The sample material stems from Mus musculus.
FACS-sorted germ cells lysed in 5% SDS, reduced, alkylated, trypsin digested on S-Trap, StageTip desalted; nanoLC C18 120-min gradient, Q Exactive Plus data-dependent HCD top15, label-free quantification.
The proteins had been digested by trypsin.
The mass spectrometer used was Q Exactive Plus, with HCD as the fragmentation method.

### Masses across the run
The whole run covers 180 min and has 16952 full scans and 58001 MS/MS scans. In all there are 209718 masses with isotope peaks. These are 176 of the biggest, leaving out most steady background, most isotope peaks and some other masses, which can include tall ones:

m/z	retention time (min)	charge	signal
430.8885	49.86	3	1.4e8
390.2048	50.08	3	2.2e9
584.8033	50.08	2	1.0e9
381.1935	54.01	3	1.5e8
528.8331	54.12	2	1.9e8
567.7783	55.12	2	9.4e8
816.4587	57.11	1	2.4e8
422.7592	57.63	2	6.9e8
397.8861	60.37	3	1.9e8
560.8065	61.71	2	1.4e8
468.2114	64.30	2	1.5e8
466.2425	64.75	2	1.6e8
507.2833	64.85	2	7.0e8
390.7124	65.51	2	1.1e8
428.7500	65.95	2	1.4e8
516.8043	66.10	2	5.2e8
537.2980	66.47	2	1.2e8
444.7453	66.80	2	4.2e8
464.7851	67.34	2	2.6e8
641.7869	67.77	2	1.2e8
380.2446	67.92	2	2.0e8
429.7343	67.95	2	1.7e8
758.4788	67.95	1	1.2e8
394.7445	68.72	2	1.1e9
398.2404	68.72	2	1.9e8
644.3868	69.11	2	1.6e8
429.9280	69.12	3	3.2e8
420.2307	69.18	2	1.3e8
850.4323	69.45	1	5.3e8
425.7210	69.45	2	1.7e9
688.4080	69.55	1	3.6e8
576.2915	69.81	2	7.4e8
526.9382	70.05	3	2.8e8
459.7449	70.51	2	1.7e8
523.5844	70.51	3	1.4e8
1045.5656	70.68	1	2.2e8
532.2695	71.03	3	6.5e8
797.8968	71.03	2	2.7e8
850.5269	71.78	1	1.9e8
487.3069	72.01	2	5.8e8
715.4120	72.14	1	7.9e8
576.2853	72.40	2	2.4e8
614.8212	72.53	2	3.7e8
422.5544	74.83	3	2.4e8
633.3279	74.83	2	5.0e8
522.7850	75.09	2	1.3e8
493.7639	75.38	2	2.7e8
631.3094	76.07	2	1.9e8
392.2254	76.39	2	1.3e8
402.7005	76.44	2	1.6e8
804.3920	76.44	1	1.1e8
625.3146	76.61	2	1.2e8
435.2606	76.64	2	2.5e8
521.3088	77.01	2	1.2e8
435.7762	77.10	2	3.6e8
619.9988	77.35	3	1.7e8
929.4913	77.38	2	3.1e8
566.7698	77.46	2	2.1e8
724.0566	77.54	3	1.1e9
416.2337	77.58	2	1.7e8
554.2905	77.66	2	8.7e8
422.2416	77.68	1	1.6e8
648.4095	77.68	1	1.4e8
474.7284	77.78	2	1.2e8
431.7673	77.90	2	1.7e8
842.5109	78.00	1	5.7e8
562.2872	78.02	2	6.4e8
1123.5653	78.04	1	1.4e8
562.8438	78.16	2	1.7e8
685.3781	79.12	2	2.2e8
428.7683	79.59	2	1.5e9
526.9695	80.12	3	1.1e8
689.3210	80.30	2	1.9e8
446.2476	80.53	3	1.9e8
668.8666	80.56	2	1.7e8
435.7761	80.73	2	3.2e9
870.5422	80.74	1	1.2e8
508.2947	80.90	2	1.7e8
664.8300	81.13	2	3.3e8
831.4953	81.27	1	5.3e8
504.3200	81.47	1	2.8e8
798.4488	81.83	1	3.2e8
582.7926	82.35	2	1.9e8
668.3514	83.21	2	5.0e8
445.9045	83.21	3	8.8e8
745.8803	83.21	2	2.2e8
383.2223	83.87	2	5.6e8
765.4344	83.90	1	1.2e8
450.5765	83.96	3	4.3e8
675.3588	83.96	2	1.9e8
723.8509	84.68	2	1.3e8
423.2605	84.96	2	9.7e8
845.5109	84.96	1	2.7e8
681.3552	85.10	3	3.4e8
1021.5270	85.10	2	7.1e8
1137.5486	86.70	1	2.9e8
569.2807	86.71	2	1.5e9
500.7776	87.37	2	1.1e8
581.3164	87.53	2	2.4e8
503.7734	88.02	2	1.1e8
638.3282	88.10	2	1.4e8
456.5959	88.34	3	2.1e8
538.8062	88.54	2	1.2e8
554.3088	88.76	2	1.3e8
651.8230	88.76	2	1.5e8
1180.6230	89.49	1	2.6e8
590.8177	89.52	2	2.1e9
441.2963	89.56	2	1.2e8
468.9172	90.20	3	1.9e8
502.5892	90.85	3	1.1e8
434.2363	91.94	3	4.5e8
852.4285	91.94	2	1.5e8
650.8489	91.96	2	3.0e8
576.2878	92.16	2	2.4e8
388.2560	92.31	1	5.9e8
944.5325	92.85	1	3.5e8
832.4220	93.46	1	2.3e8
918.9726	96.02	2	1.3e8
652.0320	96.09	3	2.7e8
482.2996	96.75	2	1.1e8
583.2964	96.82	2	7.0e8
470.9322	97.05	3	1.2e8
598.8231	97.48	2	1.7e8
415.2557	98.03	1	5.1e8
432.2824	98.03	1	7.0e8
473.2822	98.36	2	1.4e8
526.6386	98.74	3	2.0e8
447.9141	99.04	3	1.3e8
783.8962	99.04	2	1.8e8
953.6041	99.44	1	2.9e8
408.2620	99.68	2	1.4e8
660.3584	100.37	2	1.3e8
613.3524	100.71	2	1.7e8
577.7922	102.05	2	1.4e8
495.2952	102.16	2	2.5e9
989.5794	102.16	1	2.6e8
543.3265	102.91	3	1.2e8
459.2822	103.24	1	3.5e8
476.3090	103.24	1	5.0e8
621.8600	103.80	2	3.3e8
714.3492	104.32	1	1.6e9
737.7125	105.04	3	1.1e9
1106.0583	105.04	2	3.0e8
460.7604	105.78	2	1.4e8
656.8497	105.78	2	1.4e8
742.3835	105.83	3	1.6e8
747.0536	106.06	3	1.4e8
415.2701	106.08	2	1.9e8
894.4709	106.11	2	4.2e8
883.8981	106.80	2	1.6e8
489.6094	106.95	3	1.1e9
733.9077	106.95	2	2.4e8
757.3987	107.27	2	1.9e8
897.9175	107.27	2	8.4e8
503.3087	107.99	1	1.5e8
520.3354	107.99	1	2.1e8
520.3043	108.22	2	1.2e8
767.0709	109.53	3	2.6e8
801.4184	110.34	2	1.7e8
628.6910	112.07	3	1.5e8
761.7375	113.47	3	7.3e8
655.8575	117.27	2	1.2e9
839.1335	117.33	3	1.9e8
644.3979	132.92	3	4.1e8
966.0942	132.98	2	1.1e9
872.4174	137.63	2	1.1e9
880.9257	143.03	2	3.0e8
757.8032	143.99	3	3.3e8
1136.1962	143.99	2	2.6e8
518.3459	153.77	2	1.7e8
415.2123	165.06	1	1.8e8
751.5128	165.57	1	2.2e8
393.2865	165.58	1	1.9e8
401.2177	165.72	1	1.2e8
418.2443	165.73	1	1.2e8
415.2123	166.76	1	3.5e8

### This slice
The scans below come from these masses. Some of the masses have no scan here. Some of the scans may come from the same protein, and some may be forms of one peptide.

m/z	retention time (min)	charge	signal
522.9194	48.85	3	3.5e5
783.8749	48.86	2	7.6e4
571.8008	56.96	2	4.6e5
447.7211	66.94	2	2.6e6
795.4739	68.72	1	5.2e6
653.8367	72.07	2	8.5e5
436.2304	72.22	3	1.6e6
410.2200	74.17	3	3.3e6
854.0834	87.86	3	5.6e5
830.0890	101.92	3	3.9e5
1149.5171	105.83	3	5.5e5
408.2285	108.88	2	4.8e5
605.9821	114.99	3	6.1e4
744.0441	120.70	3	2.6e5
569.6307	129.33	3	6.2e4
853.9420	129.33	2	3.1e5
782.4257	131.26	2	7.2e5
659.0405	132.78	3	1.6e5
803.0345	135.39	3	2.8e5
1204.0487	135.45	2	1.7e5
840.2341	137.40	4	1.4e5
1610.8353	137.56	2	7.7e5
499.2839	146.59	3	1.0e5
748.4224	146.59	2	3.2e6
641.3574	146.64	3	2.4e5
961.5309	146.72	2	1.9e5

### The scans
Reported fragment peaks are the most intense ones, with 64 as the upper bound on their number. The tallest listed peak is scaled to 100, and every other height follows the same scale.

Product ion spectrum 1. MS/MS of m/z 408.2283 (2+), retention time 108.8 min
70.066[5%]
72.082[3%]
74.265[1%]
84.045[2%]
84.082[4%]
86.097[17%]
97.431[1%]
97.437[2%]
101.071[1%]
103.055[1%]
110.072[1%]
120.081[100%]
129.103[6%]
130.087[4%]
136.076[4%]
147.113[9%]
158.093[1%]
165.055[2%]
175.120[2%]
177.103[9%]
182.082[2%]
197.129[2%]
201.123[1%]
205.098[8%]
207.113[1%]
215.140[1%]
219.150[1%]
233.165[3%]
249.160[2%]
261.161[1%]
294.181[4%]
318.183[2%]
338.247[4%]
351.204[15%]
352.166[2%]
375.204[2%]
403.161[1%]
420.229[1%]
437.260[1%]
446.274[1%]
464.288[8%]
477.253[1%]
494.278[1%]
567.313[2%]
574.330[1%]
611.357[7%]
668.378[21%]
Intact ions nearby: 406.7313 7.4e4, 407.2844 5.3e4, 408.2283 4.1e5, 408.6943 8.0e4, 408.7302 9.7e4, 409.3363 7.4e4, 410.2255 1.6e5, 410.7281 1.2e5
Peaks accounted for: immonium K-NH3 at 84.082 | immonium L/I at 86.097 | immonium F at 120.081 | y1-H2O at 129.103 | y1-NH3 at 130.087 | y1 at 147.113 | a2 at 177.103 | b2 at 205.098 | int(FI-CO) at 233.165 | int(FI) at 261.161 | y2 at 294.181 | int(GFI) at 318.183 | y3 at 351.204 | b3 at 352.166 | int(GFIG) at 375.204 | y4-H2O at 446.274 | y4 at 464.288 | y5 at 611.357 | y6 at 668.378
Peptide call: FGFIGFK
Match confidence: 99%
From: Probable RNA-binding protein 19 (Rbm19, Q8R3C6)

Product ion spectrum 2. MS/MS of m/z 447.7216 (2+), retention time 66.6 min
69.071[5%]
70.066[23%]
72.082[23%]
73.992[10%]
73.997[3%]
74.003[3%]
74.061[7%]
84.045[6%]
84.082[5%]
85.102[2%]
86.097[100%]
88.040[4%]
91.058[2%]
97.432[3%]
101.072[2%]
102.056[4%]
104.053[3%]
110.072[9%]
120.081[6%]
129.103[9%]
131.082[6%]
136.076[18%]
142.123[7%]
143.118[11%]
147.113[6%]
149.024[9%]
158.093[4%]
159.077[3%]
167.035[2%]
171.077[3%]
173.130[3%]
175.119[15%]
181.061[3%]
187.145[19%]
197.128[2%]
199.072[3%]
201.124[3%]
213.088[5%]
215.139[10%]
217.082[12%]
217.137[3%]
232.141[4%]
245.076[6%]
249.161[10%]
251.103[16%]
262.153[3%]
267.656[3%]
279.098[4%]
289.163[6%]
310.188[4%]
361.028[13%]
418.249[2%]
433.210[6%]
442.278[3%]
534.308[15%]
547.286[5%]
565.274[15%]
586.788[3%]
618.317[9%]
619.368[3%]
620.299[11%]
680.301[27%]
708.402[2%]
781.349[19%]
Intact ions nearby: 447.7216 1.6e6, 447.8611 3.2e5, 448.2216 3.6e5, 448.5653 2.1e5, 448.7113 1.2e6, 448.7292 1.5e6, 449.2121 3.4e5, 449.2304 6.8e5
Peaks accounted for: immonium T at 74.061 | immonium E-H2O at 84.045 | immonium L/I at 86.097 | immonium D at 88.040 | immonium E at 102.056 | immonium F at 120.081 | y1-NH3 at 158.093 | y1 at 175.119 | a2 at 187.145 | b2-H2O at 197.128 | b2 at 215.139 | y2 at 289.163 | y4 at 565.274 | y5 at 680.301 | y6 at 781.349
Peptide call: ITDFENR
Match confidence: 99%
From: Ubiquitin carboxyl-terminal hydrolase 7 (Usp7, Q6A4J8)

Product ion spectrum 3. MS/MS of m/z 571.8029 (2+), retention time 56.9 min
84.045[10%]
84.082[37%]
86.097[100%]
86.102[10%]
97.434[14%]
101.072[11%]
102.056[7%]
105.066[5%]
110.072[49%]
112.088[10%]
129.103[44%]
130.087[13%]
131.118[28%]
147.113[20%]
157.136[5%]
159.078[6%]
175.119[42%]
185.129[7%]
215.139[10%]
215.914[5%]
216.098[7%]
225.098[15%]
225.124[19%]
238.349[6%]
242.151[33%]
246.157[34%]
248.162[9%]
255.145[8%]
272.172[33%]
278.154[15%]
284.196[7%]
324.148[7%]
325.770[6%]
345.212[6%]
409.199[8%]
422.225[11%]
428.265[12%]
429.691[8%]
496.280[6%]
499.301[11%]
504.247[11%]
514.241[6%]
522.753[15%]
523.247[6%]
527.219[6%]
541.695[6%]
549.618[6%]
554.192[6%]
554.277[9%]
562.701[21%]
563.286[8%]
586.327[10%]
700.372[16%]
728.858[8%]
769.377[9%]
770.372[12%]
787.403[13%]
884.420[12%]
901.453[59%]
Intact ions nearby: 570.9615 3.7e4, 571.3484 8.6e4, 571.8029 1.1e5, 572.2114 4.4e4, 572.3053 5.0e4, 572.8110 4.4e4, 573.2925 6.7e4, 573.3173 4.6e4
Peaks accounted for: immonium Q-NH3 at 84.045 | immonium L/I at 86.097 | immonium Q at 101.072 | immonium R-NH3 at 112.088 | int(SA) at 159.078 | y1 at 175.119 | int(SAG) at 216.098 | b2-NH3 at 225.124 | b2 at 242.151 | y2-NH3 at 255.145 | y2 at 272.172 | y4 at 428.265 | y5 at 499.301 | precursor-NH3^2 at 563.286 | y6 at 586.327 | y7 at 700.372 | y8-NH3 at 770.372 | y8 at 787.403 | y9-NH3 at 884.420 | y9 at 901.453
Peptide call: LQNSNSAGVPR
Match confidence: 99%
From: Probable JmjC domain-containing histone demethylation protein 2C (Jmjd1c, Q69ZK6)

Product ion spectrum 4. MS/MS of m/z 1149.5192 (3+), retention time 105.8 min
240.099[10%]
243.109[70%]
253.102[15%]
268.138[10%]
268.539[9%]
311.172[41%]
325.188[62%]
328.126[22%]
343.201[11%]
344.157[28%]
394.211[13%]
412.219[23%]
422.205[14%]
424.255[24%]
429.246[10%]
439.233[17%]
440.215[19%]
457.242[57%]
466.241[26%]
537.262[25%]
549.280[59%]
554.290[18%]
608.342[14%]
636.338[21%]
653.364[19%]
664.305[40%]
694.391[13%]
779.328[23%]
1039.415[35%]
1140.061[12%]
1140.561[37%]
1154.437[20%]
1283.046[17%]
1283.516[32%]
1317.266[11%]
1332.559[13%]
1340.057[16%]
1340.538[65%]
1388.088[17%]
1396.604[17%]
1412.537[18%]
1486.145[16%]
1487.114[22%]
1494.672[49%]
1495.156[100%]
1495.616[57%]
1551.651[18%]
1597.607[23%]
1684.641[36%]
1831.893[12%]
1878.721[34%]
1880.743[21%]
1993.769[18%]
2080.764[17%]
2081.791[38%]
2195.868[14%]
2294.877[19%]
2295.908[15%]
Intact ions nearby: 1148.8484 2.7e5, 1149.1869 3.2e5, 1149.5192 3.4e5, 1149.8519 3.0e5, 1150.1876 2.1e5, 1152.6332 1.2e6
Peaks accounted for: int(QN) at 243.109 | int(NPV) at 311.172 | b3-H2O at 325.188 | b3 at 343.201 | int(TQN) at 344.157 | int(NPVI) at 424.255 | a4 at 429.246 | b4-H2O at 439.233 | b4-NH3 at 440.215 | b4 at 457.242 | b5-NH3 at 537.262 | y4 at 549.280 | b5 at 554.290 | b6-NH3 at 636.338 | b6 at 653.364 | y5 at 664.305 | y6 at 779.328 | y8 at 1039.415 | y9 at 1154.437 | y23^2 at 1283.046 | y24^2 at 1340.057 | y25-NH3^2 at 1388.088 | y25^2 at 1396.604 | y11 at 1412.537 | y27-NH3^2 at 1486.145 | y27^2 at 1494.672 | y28^2 at 1551.651 | y13 at 1597.607 | y14 at 1684.641 | y16 at 1878.721 | y17 at 1993.769 | y18 at 2080.764 | y20 at 2294.877
Peptide call: ITQNPVINGNVTLSDGHSNAEEDMEDDTSWR picked at isotope +2
Match confidence: 70%
Competing matches: ITQNPVIN[Deamidated]GNVTLSDGHSNAEEDMEDDTSWR picked at isotope +1 (prob. 20%); ITQNPVINGN[Deamidated]VTLSDGHSNAEEDMEDDTSWR picked at isotope +1 (prob. 10%)
From: Ubiquitin carboxyl-terminal hydrolase 7 (Usp7, Q6A4J8)

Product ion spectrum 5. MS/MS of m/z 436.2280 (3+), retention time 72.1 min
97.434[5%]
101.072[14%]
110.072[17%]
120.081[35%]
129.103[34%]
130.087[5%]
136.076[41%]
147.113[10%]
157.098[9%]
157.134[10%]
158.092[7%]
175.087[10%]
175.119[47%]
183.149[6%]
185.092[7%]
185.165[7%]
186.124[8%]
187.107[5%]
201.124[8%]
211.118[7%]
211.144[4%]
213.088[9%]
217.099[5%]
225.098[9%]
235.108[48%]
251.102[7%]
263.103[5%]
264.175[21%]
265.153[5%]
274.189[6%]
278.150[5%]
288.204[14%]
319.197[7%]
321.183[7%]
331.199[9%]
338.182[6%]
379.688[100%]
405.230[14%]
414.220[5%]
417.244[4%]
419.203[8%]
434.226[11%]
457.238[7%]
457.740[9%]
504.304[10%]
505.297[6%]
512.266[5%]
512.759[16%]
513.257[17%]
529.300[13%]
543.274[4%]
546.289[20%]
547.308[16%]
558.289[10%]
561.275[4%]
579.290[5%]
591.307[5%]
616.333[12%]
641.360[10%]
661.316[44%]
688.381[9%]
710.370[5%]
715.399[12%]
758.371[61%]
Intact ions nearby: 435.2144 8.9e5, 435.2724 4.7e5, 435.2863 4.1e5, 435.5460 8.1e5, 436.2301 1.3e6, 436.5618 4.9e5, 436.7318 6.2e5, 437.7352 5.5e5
Peaks accounted for: immonium H at 110.072 | y1-H2O at 129.103 | y1-NH3 at 130.087 | immonium Y at 136.076 | y1 at 147.113 | y2-NH3 at 201.124 | b2 at 225.098 | y5-H2O^2 at 265.153 | y3 at 319.197 | b3 at 338.182 | y4 at 434.226 | y5-H2O at 529.300 | y5 at 547.308 | b6-H2O at 579.290 | y6 at 710.370
Peptide call: SHLGTTYLDTAK
Match confidence: 99%
From: Integrator complex subunit 6 (Ints6, Q6PCM2)

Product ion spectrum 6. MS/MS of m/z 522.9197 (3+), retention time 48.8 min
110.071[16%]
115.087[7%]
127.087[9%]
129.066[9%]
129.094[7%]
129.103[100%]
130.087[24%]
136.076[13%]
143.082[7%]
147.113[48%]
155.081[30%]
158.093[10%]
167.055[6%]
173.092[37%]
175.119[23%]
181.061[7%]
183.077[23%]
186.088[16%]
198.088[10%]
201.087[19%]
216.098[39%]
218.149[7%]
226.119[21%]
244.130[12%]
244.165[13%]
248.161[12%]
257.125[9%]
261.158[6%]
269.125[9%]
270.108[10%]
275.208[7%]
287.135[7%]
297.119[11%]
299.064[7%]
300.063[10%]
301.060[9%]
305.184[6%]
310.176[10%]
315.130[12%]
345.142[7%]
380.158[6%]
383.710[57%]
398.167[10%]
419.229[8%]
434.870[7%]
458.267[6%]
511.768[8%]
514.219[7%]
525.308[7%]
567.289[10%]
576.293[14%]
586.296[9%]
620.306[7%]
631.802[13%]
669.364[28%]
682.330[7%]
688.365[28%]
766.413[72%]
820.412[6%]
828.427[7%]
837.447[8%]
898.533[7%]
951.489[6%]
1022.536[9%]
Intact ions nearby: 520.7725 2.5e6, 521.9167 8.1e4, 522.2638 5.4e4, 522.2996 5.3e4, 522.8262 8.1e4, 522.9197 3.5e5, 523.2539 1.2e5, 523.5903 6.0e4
Peaks accounted for: int(PG-CO) at 127.087 | y1-H2O at 129.103 | y1-NH3 at 130.087 | immonium Y at 136.076 | y1 at 147.113 | int(PG) at 155.081 | int(AN-CO) at 158.093 | a2 at 173.092 | b2-H2O at 183.077 | int(AN) at 186.088 | int(SQ-H2O) at 198.088 | b2 at 201.087 | int(SQ) at 216.098 | int(APG) at 226.119 | int(ANA) at 257.125 | int(ASQ-H2O) at 269.125 | b3-H2O at 270.108 | y2 at 275.208 | int(ASQ) at 287.135 | int(EAN-H2O) at 297.119 | int(EAN) at 315.130 | int(SQE) at 345.142 | y7^2 at 383.710 | b4-H2O at 398.167 | y8^2 at 419.229 | y10^2 at 511.768 | y4 at 525.308 | y11-H2O^2 at 567.289 | y11^2 at 576.293 | int(PGSSYK) at 620.306 | y12-NH3^2 at 631.802 | y6 at 669.364 | y7 at 766.413 | y8-NH3 at 820.412 | y8 at 837.447 | y9 at 951.489 | y10 at 1022.536
Peptide call: EASQEANAPGSSYKK
Match confidence: 99%
From: Probable RNA-binding protein 19 (Rbm19, Q8R3C6)

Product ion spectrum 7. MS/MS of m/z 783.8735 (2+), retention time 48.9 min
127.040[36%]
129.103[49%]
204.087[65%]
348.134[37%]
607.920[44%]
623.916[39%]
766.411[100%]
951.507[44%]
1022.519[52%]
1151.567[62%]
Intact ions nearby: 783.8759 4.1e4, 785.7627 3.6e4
Same neutral mass as scan 6, at another charge and at about the same time. Recurring here: scan 6's y7, y9 and y10.
Peaks accounted for: y1-H2O at 129.103 | y7 at 766.411 | y9 at 951.507 | y10 at 1022.519 | y11 at 1151.567
Peptide call: EASQEANAPGSSYKK
Match confidence: 90%
From: Probable RNA-binding protein 19 (Rbm19, Q8R3C6)

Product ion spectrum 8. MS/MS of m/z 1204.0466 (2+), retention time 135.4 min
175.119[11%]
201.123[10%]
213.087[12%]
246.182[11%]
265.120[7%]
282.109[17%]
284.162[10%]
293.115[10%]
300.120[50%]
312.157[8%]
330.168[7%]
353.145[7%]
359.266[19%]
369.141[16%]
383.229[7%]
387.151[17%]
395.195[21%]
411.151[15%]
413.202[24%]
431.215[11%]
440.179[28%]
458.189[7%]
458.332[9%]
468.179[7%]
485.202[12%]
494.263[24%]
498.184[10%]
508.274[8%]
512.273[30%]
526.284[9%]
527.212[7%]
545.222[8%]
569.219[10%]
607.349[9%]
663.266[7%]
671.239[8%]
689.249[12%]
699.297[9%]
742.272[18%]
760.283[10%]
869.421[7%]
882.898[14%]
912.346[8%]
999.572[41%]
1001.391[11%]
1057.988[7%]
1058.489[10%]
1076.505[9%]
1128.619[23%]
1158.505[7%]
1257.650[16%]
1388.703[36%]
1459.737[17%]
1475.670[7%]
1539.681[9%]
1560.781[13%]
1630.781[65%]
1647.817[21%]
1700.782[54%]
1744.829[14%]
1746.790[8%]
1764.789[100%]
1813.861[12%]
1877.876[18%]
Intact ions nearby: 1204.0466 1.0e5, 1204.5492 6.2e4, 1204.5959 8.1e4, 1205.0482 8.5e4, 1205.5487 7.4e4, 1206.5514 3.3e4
Peaks accounted for: y2 at 246.182 | int(PSD-H2O) at 282.109 | int(PSD) at 300.120 | int(SLE-H2O) at 312.157 | int(SLE) at 330.168 | y3 at 359.266 | int(PSDS) at 387.151 | int(PDSL) at 413.202 | int(PSDSA) at 458.189 | y4 at 458.332 | int(PSDSAS) at 545.222 | b6-H2O at 671.239 | b6 at 689.249 | b7-H2O at 742.272 | b7 at 760.283 | y9 at 999.572 | b10-H2O at 1001.391 | y10 at 1128.619 | y11 at 1257.650 | y12 at 1388.703 | y13 at 1459.737 | y14 at 1560.781 | y15-NH3 at 1630.781 | y15 at 1647.817
Peptide call: [Acetyl]-MEPSDSASTAMEEPDSLEVLVK
Match confidence: 90%
From: Large proline-rich protein BAG6 (Bag6, Q9Z1R2)

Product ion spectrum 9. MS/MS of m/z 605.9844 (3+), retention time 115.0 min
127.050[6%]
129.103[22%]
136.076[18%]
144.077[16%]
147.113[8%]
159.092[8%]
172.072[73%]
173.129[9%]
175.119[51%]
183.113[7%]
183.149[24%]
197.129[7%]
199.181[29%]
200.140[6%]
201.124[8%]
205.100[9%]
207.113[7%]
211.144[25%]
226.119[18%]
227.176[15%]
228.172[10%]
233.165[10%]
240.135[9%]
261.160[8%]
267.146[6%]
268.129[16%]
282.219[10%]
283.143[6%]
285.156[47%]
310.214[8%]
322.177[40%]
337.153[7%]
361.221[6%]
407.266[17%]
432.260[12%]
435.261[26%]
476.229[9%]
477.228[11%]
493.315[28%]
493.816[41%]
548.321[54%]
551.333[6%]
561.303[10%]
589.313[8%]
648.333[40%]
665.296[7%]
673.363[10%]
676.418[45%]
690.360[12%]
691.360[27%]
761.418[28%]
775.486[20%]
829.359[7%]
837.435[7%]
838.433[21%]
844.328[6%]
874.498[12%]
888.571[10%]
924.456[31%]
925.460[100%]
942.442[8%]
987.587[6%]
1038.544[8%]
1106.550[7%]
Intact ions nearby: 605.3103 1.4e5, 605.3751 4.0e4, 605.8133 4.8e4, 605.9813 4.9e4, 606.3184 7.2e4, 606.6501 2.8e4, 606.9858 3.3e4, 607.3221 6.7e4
Peaks accounted for: y1 at 175.119 | a2 at 205.100 | y3 at 361.221 | y4 at 432.260 | y5 at 561.303 | y6 at 648.333 | y7 at 761.418 | b8 at 829.359 | y8 at 874.498 | b9 at 942.442 | y9 at 987.587
Peptide call: TMQGEGPQLLLSEAVSR
Match confidence: 99%
From: Large proline-rich protein BAG6 (Bag6, Q9Z1R2)

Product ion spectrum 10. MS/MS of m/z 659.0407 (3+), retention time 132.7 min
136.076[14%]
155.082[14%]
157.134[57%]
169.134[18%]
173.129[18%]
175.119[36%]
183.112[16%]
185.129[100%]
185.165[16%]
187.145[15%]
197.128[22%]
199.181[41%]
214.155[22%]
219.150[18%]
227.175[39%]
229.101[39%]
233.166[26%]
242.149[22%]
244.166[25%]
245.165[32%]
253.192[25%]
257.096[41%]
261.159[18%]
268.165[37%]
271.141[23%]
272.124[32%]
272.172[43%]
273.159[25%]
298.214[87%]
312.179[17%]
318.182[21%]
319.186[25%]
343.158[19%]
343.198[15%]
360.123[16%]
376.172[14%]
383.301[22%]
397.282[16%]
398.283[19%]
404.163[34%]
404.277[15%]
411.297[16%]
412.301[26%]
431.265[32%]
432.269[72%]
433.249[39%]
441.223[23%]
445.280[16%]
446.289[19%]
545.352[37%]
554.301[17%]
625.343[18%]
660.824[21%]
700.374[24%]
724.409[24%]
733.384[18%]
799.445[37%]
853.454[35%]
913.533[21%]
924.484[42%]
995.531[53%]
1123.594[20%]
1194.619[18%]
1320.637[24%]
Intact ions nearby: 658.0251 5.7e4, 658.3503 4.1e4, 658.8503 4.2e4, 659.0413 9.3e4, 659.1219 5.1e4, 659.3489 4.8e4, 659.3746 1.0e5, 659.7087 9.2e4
Peaks accounted for: a2 at 157.134 | y1 at 175.119 | b2 at 185.129 | int(AQA) at 271.141 | int(VGD) at 272.124 | b3 at 298.214 | y2 at 312.179 | a4 at 383.301 | b4 at 411.297 | y3 at 441.223 | y4 at 554.301 | y5 at 625.343 | y6 at 724.409 | y14^2 at 733.384 | y7 at 853.454 | y8 at 924.484 | y9 at 995.531 | y10 at 1123.594 | y11 at 1194.619
Peptide call: ALLLVGDVAQAAEVAIEHR
Match confidence: 99%
From: Vacuolar protein sorting-associated protein 16 homolog (Vps16, Q920Q4)

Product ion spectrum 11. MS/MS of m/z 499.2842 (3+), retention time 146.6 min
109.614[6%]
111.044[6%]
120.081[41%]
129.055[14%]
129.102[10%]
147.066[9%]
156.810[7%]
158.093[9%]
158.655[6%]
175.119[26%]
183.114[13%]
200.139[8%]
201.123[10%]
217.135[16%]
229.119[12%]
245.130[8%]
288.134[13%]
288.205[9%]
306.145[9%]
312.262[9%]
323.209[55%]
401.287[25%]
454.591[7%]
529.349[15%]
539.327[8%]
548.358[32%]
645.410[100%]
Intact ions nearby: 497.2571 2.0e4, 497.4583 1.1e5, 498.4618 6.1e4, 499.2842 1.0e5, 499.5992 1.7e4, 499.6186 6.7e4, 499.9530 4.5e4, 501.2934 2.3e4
Peaks accounted for: immonium F at 120.081 | y1-NH3 at 158.093 | y1 at 175.119 | a2 at 201.123 | int(PF-CO) at 217.135 | b2 at 229.119 | int(PF) at 245.130 | int(FGT-H2O) at 288.134 | y2 at 288.205 | int(FGT) at 306.145 | y5^2 at 323.209 | y3 at 401.287 | y4 at 548.358 | y5 at 645.410
Peptide call: EVFGTFGIPFLLR
Match confidence: 99%
From: Ubiquitin carboxyl-terminal hydrolase 7 (Usp7, Q6A4J8)

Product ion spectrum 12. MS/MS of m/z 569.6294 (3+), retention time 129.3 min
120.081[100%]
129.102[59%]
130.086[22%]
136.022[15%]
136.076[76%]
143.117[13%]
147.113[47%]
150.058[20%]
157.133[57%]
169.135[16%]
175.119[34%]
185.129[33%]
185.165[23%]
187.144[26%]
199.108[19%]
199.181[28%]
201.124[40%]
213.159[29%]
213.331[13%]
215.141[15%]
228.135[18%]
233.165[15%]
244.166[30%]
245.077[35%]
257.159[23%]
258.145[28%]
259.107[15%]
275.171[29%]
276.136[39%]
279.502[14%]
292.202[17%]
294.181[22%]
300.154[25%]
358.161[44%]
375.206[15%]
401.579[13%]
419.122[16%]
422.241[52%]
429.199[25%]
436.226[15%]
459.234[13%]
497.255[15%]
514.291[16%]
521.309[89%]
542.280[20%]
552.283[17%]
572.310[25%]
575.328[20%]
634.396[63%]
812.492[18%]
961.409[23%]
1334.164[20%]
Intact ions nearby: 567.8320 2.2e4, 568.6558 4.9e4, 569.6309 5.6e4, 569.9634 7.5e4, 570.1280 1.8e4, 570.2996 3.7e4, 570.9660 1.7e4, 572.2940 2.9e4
Peaks accounted for: immonium F at 120.081 | y1-H2O at 129.102 | y1-NH3 at 130.086 | y1 at 147.113 | a2 at 157.133 | b2 at 185.129 | y2-H2O at 257.159 | y2-NH3 at 258.145 | y2 at 275.171 | b3 at 300.154 | int(LDE) at 358.161 | int(VFQ) at 375.206 | int(MDGD) at 419.122 | y3 at 422.241 | b4 at 429.199 | a5 at 514.291 | y4 at 521.309 | b5 at 542.280 | y5 at 634.396
Peptide call: ALDELMDGDIIVFQK
Match confidence: 99%
From: Ubiquitin carboxyl-terminal hydrolase 7 (Usp7, Q6A4J8)

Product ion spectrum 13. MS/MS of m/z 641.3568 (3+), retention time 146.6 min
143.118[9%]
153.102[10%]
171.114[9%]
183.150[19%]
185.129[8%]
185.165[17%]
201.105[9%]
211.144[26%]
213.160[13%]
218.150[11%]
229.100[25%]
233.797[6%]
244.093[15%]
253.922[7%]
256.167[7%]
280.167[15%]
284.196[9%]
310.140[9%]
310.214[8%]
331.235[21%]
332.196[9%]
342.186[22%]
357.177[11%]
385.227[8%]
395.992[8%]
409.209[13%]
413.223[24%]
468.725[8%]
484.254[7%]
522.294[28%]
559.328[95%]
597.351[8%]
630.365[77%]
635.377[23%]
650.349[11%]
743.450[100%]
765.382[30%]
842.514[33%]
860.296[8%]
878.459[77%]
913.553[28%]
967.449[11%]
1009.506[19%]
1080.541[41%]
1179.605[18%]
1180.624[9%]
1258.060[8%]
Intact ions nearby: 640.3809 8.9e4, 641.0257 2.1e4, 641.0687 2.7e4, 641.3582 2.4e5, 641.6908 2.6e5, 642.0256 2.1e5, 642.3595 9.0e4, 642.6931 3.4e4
Peaks accounted for: int(AV-CO) at 143.118 | int(AV) at 171.114 | a2 at 183.150 | int(IA) at 185.129 | int(VL-CO) at 185.165 | int(PM-CO) at 201.105 | b2 at 211.144 | int(VL) at 213.160 | y2 at 218.150 | int(PM) at 229.100 | int(QD) at 244.093 | y5^2 at 280.167 | int(AVI) at 284.196 | int(PPD) at 310.140 | y3 at 331.235 | int(PML) at 342.186 | int(LQD) at 357.177 | int(PPDV) at 409.209 | int(IAPM) at 413.223 | b5 at 522.294 | y5 at 559.328 | y6 at 630.365 | b6 at 635.377 | int(PPDVLQ) at 650.349 | y7 at 743.450 | y8 at 842.514 | b8 at 878.459 | y9 at 913.553 | b9 at 1009.506 | b10 at 1080.541 | b11 at 1179.605
Peptide call: IPPDVLQDMAVIAPMLAK
Match confidence: 99%
From: Protein-tyrosine sulfotransferase 1 (Tpst1, O70281)

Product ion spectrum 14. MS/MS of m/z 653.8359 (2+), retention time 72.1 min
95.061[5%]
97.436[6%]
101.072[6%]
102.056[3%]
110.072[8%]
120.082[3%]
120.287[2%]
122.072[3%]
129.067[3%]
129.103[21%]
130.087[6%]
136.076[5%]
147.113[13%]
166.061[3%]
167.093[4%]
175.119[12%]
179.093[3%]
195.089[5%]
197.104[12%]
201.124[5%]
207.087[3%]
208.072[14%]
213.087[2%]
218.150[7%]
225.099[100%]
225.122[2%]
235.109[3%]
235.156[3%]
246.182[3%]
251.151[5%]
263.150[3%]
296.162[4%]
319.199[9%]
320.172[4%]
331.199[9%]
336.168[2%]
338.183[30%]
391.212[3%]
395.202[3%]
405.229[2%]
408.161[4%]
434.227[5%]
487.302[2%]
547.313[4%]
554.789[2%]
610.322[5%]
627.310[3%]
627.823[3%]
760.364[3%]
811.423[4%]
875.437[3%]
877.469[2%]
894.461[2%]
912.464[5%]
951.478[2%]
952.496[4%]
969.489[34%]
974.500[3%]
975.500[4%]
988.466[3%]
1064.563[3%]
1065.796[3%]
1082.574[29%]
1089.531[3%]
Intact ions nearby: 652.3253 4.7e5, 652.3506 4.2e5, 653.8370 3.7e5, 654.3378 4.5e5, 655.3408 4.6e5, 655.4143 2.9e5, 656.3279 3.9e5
The same neutral mass as scan 5, at another charge and at about the same time. Shared peaks include scan 5's b2, b3, y1, y3, y4 and y5.
Peaks accounted for: immonium H at 110.072 | y1-H2O at 129.103 | y1-NH3 at 130.087 | immonium Y at 136.076 | y1 at 147.113 | a2 at 197.104 | y2-NH3 at 201.124 | b2-H2O at 207.087 | y2 at 218.150 | b2 at 225.099 | int(HL) at 251.151 | y3 at 319.199 | b3-H2O at 320.172 | b3 at 338.183 | b4 at 395.202 | y4 at 434.227 | y5 at 547.313 | y11^2 at 610.322 | b7 at 760.364 | y7 at 811.423 | y8-H2O at 894.461 | y8 at 912.464 | y9-H2O at 951.478 | y9 at 969.489 | b9 at 988.466 | y10-H2O at 1064.563 | y10 at 1082.574 | b10 at 1089.531
Peptide call: SHLGTTYLDTAK
Match confidence: 99%
From: Integrator complex subunit 6 (Ints6, Q6PCM2)

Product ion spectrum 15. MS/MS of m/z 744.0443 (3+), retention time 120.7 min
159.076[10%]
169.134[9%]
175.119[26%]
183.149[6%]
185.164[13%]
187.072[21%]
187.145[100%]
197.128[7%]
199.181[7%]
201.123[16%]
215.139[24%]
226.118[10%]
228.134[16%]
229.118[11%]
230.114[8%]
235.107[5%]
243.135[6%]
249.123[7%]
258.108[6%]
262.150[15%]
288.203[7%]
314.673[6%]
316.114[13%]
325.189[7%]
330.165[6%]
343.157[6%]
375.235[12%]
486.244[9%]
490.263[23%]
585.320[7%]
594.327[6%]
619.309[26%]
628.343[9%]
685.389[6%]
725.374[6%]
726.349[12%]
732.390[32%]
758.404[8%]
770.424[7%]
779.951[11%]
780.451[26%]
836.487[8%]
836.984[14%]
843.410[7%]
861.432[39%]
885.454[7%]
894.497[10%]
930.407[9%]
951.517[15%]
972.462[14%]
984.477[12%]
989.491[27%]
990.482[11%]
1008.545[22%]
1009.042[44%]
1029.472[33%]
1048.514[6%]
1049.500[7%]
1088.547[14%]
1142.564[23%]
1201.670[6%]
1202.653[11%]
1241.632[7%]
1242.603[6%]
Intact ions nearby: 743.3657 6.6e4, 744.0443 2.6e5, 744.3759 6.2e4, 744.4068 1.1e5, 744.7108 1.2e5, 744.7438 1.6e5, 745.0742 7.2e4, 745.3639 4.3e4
Peaks accounted for: a2 at 159.076 | y1 at 175.119 | b2 at 187.072 | y2 at 288.203 | b3 at 316.114 | y3 at 375.235 | y8-H2O^2 at 486.244 | y4 at 490.263 | y5 at 619.309 | y6 at 732.390 | y13-H2O^2 at 770.424 | y7 at 861.432 | b8 at 930.407 | y8-NH3 at 972.462 | y8 at 989.491 | b9 at 1029.472 | b10 at 1142.564 | b11 at 1241.632
Peptide call: GEEIEDKEVIVQELEDSIR
Match confidence: 99%
From: Membrane-anchored junction protein (Majin, Q9D992)

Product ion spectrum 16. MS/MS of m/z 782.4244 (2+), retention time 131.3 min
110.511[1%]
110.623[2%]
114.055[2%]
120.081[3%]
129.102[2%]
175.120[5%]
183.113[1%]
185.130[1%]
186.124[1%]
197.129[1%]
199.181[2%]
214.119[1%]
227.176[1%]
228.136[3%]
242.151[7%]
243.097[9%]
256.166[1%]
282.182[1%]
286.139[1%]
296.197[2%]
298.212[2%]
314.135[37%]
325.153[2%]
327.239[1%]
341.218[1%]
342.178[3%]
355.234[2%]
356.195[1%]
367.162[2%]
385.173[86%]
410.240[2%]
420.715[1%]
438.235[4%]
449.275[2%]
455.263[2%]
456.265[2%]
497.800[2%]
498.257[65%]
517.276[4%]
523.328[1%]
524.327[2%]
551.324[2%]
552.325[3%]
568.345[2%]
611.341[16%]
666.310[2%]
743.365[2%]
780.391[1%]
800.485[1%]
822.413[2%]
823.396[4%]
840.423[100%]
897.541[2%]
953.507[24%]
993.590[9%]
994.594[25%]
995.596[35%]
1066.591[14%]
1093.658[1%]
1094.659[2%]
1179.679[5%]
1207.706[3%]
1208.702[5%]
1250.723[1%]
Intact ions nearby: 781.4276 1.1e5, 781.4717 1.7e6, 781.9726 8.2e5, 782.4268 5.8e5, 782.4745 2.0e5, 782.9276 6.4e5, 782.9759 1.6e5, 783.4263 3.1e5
Peaks accounted for: b1 at 114.055 | y1 at 175.120 | int(AL) at 185.130 | int(LL-CO) at 199.181 | int(AAA) at 214.119 | int(LL) at 227.176 | b2 at 243.097 | int(AAL) at 256.166 | a3 at 286.139 | int(ALL) at 298.212 | b3 at 314.135 | b4-H2O at 367.162 | b4 at 385.173 | y8^2 at 420.715 | b5 at 498.257 | y5 at 517.276 | b6 at 611.341 | y7 at 743.365 | y8-H2O at 822.413 | y8-NH3 at 823.396 | y8 at 840.423 | y9 at 953.507 | y10 at 1066.591 | y11 at 1179.679 | y12 at 1250.723
Peptide call: [Acetyl]-AEAALLLPPEAAAER
Match confidence: 99%
From: Conserved oligomeric Golgi complex subunit 3 (Cog3, E9QL65)
Likely also present: GALINVPPPFLGLPR (2+, m/z 780.97): b3 at 242.151 | b4 at 355.234 | b6 at 568.345 | y9 at 993.590

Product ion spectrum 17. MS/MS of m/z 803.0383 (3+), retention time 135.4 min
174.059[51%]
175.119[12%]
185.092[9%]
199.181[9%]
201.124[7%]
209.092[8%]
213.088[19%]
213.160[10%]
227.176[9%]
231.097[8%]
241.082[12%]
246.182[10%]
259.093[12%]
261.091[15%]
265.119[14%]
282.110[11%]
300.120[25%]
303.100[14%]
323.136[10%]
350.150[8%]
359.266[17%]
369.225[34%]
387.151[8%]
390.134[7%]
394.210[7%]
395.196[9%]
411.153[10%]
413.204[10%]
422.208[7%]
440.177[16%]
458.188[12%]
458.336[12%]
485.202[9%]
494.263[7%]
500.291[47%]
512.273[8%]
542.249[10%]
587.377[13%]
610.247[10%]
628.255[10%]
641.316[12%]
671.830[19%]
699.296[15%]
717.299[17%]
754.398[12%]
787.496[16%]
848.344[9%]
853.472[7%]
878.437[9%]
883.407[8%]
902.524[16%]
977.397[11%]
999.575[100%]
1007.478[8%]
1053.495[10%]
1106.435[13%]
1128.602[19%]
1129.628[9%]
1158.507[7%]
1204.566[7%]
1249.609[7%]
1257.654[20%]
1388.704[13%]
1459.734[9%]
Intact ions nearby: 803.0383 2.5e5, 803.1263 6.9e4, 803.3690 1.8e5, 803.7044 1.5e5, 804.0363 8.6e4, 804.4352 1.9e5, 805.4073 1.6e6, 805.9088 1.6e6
The same neutral mass as scan 8, in a different charge state and at about the same time. The peaks in common include scan 8's y2, y3, y4, y9, y11, y12 and y13.
Peaks accounted for: b1 at 174.059 | y2 at 246.182 | int(PSD-H2O) at 282.110 | int(PSD) at 300.120 | b2 at 303.100 | y3 at 359.266 | int(PSDS) at 387.151 | int(MEE) at 390.134 | int(PDSL) at 413.204 | int(PSDSA) at 458.188 | y4 at 458.336 | y9^2 at 500.291 | int(PDSLE) at 542.249 | y5 at 587.377 | int(PDSLEV) at 641.316 | y7 at 787.496 | y8 at 902.524 | y9 at 999.575 | y11 at 1257.654 | y12 at 1388.704 | y13 at 1459.734
Peptide call: [Acetyl]-MEPSDSASTAMEEPDSLEVLVK
Match confidence: 99%
From: Large proline-rich protein BAG6 (Bag6, Q9Z1R2)

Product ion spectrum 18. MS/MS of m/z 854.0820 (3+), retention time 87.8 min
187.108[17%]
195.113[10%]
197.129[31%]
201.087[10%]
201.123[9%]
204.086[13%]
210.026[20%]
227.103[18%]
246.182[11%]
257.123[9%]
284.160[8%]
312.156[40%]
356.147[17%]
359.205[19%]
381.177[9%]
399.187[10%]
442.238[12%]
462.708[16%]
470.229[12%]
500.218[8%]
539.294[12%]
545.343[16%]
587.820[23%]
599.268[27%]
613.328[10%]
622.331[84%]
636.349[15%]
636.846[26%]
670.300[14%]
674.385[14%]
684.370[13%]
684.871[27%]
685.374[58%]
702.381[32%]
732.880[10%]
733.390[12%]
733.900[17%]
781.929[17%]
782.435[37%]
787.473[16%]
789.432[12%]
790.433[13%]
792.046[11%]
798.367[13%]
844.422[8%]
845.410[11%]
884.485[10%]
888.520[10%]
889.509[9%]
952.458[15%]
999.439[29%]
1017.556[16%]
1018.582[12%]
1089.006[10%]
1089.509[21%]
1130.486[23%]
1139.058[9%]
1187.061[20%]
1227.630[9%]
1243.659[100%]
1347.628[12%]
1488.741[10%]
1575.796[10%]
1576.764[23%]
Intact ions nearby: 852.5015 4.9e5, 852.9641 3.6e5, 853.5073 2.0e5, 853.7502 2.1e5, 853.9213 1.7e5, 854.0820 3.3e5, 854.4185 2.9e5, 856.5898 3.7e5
Peaks accounted for: nothing assigned
Peptide call: no peptide assigned

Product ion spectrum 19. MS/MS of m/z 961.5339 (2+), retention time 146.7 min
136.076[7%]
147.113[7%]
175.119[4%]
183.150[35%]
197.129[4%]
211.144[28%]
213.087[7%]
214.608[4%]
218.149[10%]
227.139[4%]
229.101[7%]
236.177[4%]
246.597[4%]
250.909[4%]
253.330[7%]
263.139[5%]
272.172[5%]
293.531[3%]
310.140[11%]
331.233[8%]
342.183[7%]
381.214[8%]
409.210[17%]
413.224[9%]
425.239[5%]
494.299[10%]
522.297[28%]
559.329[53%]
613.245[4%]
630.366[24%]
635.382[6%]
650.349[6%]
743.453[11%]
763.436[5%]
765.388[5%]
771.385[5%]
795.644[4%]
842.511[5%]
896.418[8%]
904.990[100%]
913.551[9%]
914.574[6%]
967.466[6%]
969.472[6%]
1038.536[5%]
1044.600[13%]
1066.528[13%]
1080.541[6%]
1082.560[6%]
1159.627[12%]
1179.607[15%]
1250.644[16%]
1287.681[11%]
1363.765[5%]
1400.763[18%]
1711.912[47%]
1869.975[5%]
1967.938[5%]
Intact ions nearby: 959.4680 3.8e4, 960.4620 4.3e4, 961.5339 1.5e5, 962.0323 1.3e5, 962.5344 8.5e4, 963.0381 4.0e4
Same neutral mass as scan 13, in a different charge state and at about the same time. The peaks in common include scan 13's b11, y2, y3, y5, y6, y7, y8 and y9.
Peaks accounted for: y1 at 147.113 | a2 at 183.150 | b2 at 211.144 | int(PD) at 213.087 | y2 at 218.149 | int(PM) at 229.101 | int(PPD) at 310.140 | y3 at 331.233 | int(PML) at 342.183 | int(PPDV) at 409.210 | int(IAPM) at 413.224 | int(PDVL) at 425.239 | a5 at 494.299 | b5 at 522.297 | y5 at 559.329 | y6 at 630.366 | b6 at 635.382 | int(PPDVLQ) at 650.349 | y7 at 743.453 | b7 at 763.436 | y8 at 842.511 | y17^2 at 904.990 | y9 at 913.551 | y10 at 1044.600 | b10 at 1080.541 | y11 at 1159.627 | b11 at 1179.607 | y12 at 1287.681 | y13 at 1400.763 | y16 at 1711.912
Peptide call: IPPDVLQDMAVIAPMLAK
Match confidence: 99%
From: Protein-tyrosine sulfotransferase 1 (Tpst1, O70281)

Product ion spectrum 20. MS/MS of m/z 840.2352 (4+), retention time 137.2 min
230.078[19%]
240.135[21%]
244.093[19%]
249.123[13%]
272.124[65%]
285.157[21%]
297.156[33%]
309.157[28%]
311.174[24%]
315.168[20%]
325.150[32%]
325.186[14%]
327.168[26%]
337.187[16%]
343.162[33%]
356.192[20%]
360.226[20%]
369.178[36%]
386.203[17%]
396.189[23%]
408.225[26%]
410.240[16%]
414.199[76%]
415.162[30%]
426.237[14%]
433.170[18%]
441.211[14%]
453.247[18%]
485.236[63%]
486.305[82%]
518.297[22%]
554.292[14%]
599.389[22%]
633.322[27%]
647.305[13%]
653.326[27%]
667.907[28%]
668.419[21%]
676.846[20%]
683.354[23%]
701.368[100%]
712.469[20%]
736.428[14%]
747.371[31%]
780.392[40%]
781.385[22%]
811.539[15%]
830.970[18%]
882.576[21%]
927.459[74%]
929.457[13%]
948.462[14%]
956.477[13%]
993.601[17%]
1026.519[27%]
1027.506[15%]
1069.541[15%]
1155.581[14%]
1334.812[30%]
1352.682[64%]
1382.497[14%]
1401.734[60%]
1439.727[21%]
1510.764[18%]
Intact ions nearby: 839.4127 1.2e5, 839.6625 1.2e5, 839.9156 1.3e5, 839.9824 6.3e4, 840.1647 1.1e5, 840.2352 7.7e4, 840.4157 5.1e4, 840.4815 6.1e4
Peaks accounted for: nothing assigned
Peptide call: unassigned

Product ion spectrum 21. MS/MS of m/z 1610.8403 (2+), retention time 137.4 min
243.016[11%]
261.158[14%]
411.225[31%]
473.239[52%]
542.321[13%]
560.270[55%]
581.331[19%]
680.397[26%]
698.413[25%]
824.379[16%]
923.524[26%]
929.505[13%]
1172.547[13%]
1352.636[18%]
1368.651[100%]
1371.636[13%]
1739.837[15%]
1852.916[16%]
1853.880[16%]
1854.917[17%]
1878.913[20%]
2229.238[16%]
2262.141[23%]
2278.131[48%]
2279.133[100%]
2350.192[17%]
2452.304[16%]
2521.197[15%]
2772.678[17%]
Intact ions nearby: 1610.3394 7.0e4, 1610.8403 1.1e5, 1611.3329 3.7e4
Peaks accounted for: nothing assigned
Peptide call: no confident match

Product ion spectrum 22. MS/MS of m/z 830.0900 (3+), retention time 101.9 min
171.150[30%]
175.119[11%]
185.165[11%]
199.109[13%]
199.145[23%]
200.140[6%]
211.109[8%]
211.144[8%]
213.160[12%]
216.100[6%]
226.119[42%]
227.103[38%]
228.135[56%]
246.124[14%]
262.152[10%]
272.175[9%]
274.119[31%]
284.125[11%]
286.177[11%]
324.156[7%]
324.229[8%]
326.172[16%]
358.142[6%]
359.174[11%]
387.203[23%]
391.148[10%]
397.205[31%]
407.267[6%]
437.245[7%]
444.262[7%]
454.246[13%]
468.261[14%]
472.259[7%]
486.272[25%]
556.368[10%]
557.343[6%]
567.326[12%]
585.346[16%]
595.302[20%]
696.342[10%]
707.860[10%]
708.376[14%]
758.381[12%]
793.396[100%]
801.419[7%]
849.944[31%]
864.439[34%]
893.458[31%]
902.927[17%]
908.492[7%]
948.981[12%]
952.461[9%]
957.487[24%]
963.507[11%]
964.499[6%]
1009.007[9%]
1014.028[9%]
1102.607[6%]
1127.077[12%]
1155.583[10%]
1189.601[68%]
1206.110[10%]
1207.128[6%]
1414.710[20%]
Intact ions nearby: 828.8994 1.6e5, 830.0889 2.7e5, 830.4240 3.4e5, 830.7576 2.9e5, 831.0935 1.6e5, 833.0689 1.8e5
Peaks accounted for: a2 at 171.150 | y1 at 175.119 | int(LV-CO) at 185.165 | int(TP) at 199.109 | b2 at 199.145 | int(LV) at 213.160 | int(PQ) at 226.119 | int(PE) at 227.103 | int(SW-CO) at 246.124 | y2 at 262.152 | int(SW) at 274.119 | b3 at 286.177 | int(PEV) at 326.172 | int(SWL) at 387.203 | int(SSDT) at 391.148 | y7^2 at 397.205 | a4 at 444.262 | b4-H2O at 454.246 | b4 at 472.259 | int(VSWL) at 486.272 | a5 at 557.343 | b5-H2O at 567.326 | b5 at 585.346 | y11^2 at 595.302 | y6 at 696.342 | y13^2 at 707.860 | y14^2 at 758.381 | y7 at 793.396 | y8 at 864.439 | y17^2 at 902.927 | y18^2 at 952.461 | y9 at 963.507 | y19^2 at 1009.007 | y11 at 1189.601 | y13 at 1414.710
Peptide call: VVSWLVSSDTPQPEVAPPAHESR
Match confidence: 99%
From: Segment polarity protein dishevelled homolog DVL-2 (Dvl2, Q60838)

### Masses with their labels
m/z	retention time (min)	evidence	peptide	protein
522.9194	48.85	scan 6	EASQEANAPGSSYKK	Rbm19
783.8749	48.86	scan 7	EASQEANAPGSSYKK	Rbm19
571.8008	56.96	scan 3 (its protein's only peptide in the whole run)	LQNSNSAGVPR	Jmjd1c (rests on one peptide)
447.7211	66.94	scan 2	ITDFENR	Usp7
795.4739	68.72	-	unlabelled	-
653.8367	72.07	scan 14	SHLGTTYLDTAK	Ints6
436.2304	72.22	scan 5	SHLGTTYLDTAK	Ints6
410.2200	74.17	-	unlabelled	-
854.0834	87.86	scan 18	unlabelled	-
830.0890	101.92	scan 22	VVSWLVSSDTPQPEVAPPAHESR	Dvl2
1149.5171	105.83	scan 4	ITQNPVINGNVTLSDGHSNAEEDMEDDTSWR picked at isotope +2 (uncertain)	Usp7
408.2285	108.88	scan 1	FGFIGFK	Rbm19
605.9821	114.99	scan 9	TMQGEGPQLLLSEAVSR	Bag6
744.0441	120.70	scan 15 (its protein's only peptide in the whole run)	GEEIEDKEVIVQELEDSIR	Majin (rests on one peptide)
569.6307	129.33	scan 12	ALDELMDGDIIVFQK	Usp7
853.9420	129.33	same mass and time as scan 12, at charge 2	ALDELMDGDIIVFQK	Usp7
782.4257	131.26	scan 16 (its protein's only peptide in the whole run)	[Acetyl]-AEAALLLPPEAAAER	Cog3 (rests on one peptide)
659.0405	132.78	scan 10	ALLLVGDVAQAAEVAIEHR	Vps16
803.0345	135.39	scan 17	[Acetyl]-MEPSDSASTAMEEPDSLEVLVK	Bag6
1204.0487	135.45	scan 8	[Acetyl]-MEPSDSASTAMEEPDSLEVLVK	Bag6
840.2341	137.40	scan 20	unlabelled	-
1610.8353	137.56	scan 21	unlabelled	-
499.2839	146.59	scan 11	EVFGTFGIPFLLR	Usp7
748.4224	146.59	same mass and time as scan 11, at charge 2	EVFGTFGIPFLLR	Usp7
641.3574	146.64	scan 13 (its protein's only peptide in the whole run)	IPPDVLQDMAVIAPMLAK	Tpst1 (rests on one peptide)
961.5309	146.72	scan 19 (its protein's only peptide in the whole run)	IPPDVLQDMAVIAPMLAK	Tpst1 (rests on one peptide)

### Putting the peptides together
- Scans 1, 6 and 7: 2 peptides of Probable RNA-binding protein 19 (Rbm19, Q8R3C6). These scans cover residues 44-50 and 481-495 of its 952 residues.
- Scans 2, 4, 11 and 12: 4 peptides of Ubiquitin carboxyl-terminal hydrolase 7 (Usp7, Q6A4J8). These scans cover residues 37-67, 757-771, 886-892 and 999-1011 of its 1103 residues.
- Scans 8, 9 and 17: 2 peptides of Large proline-rich protein BAG6 (Bag6, Q9Z1R2). These scans cover residues 1-22 and 1075-1091 of its 1154 residues.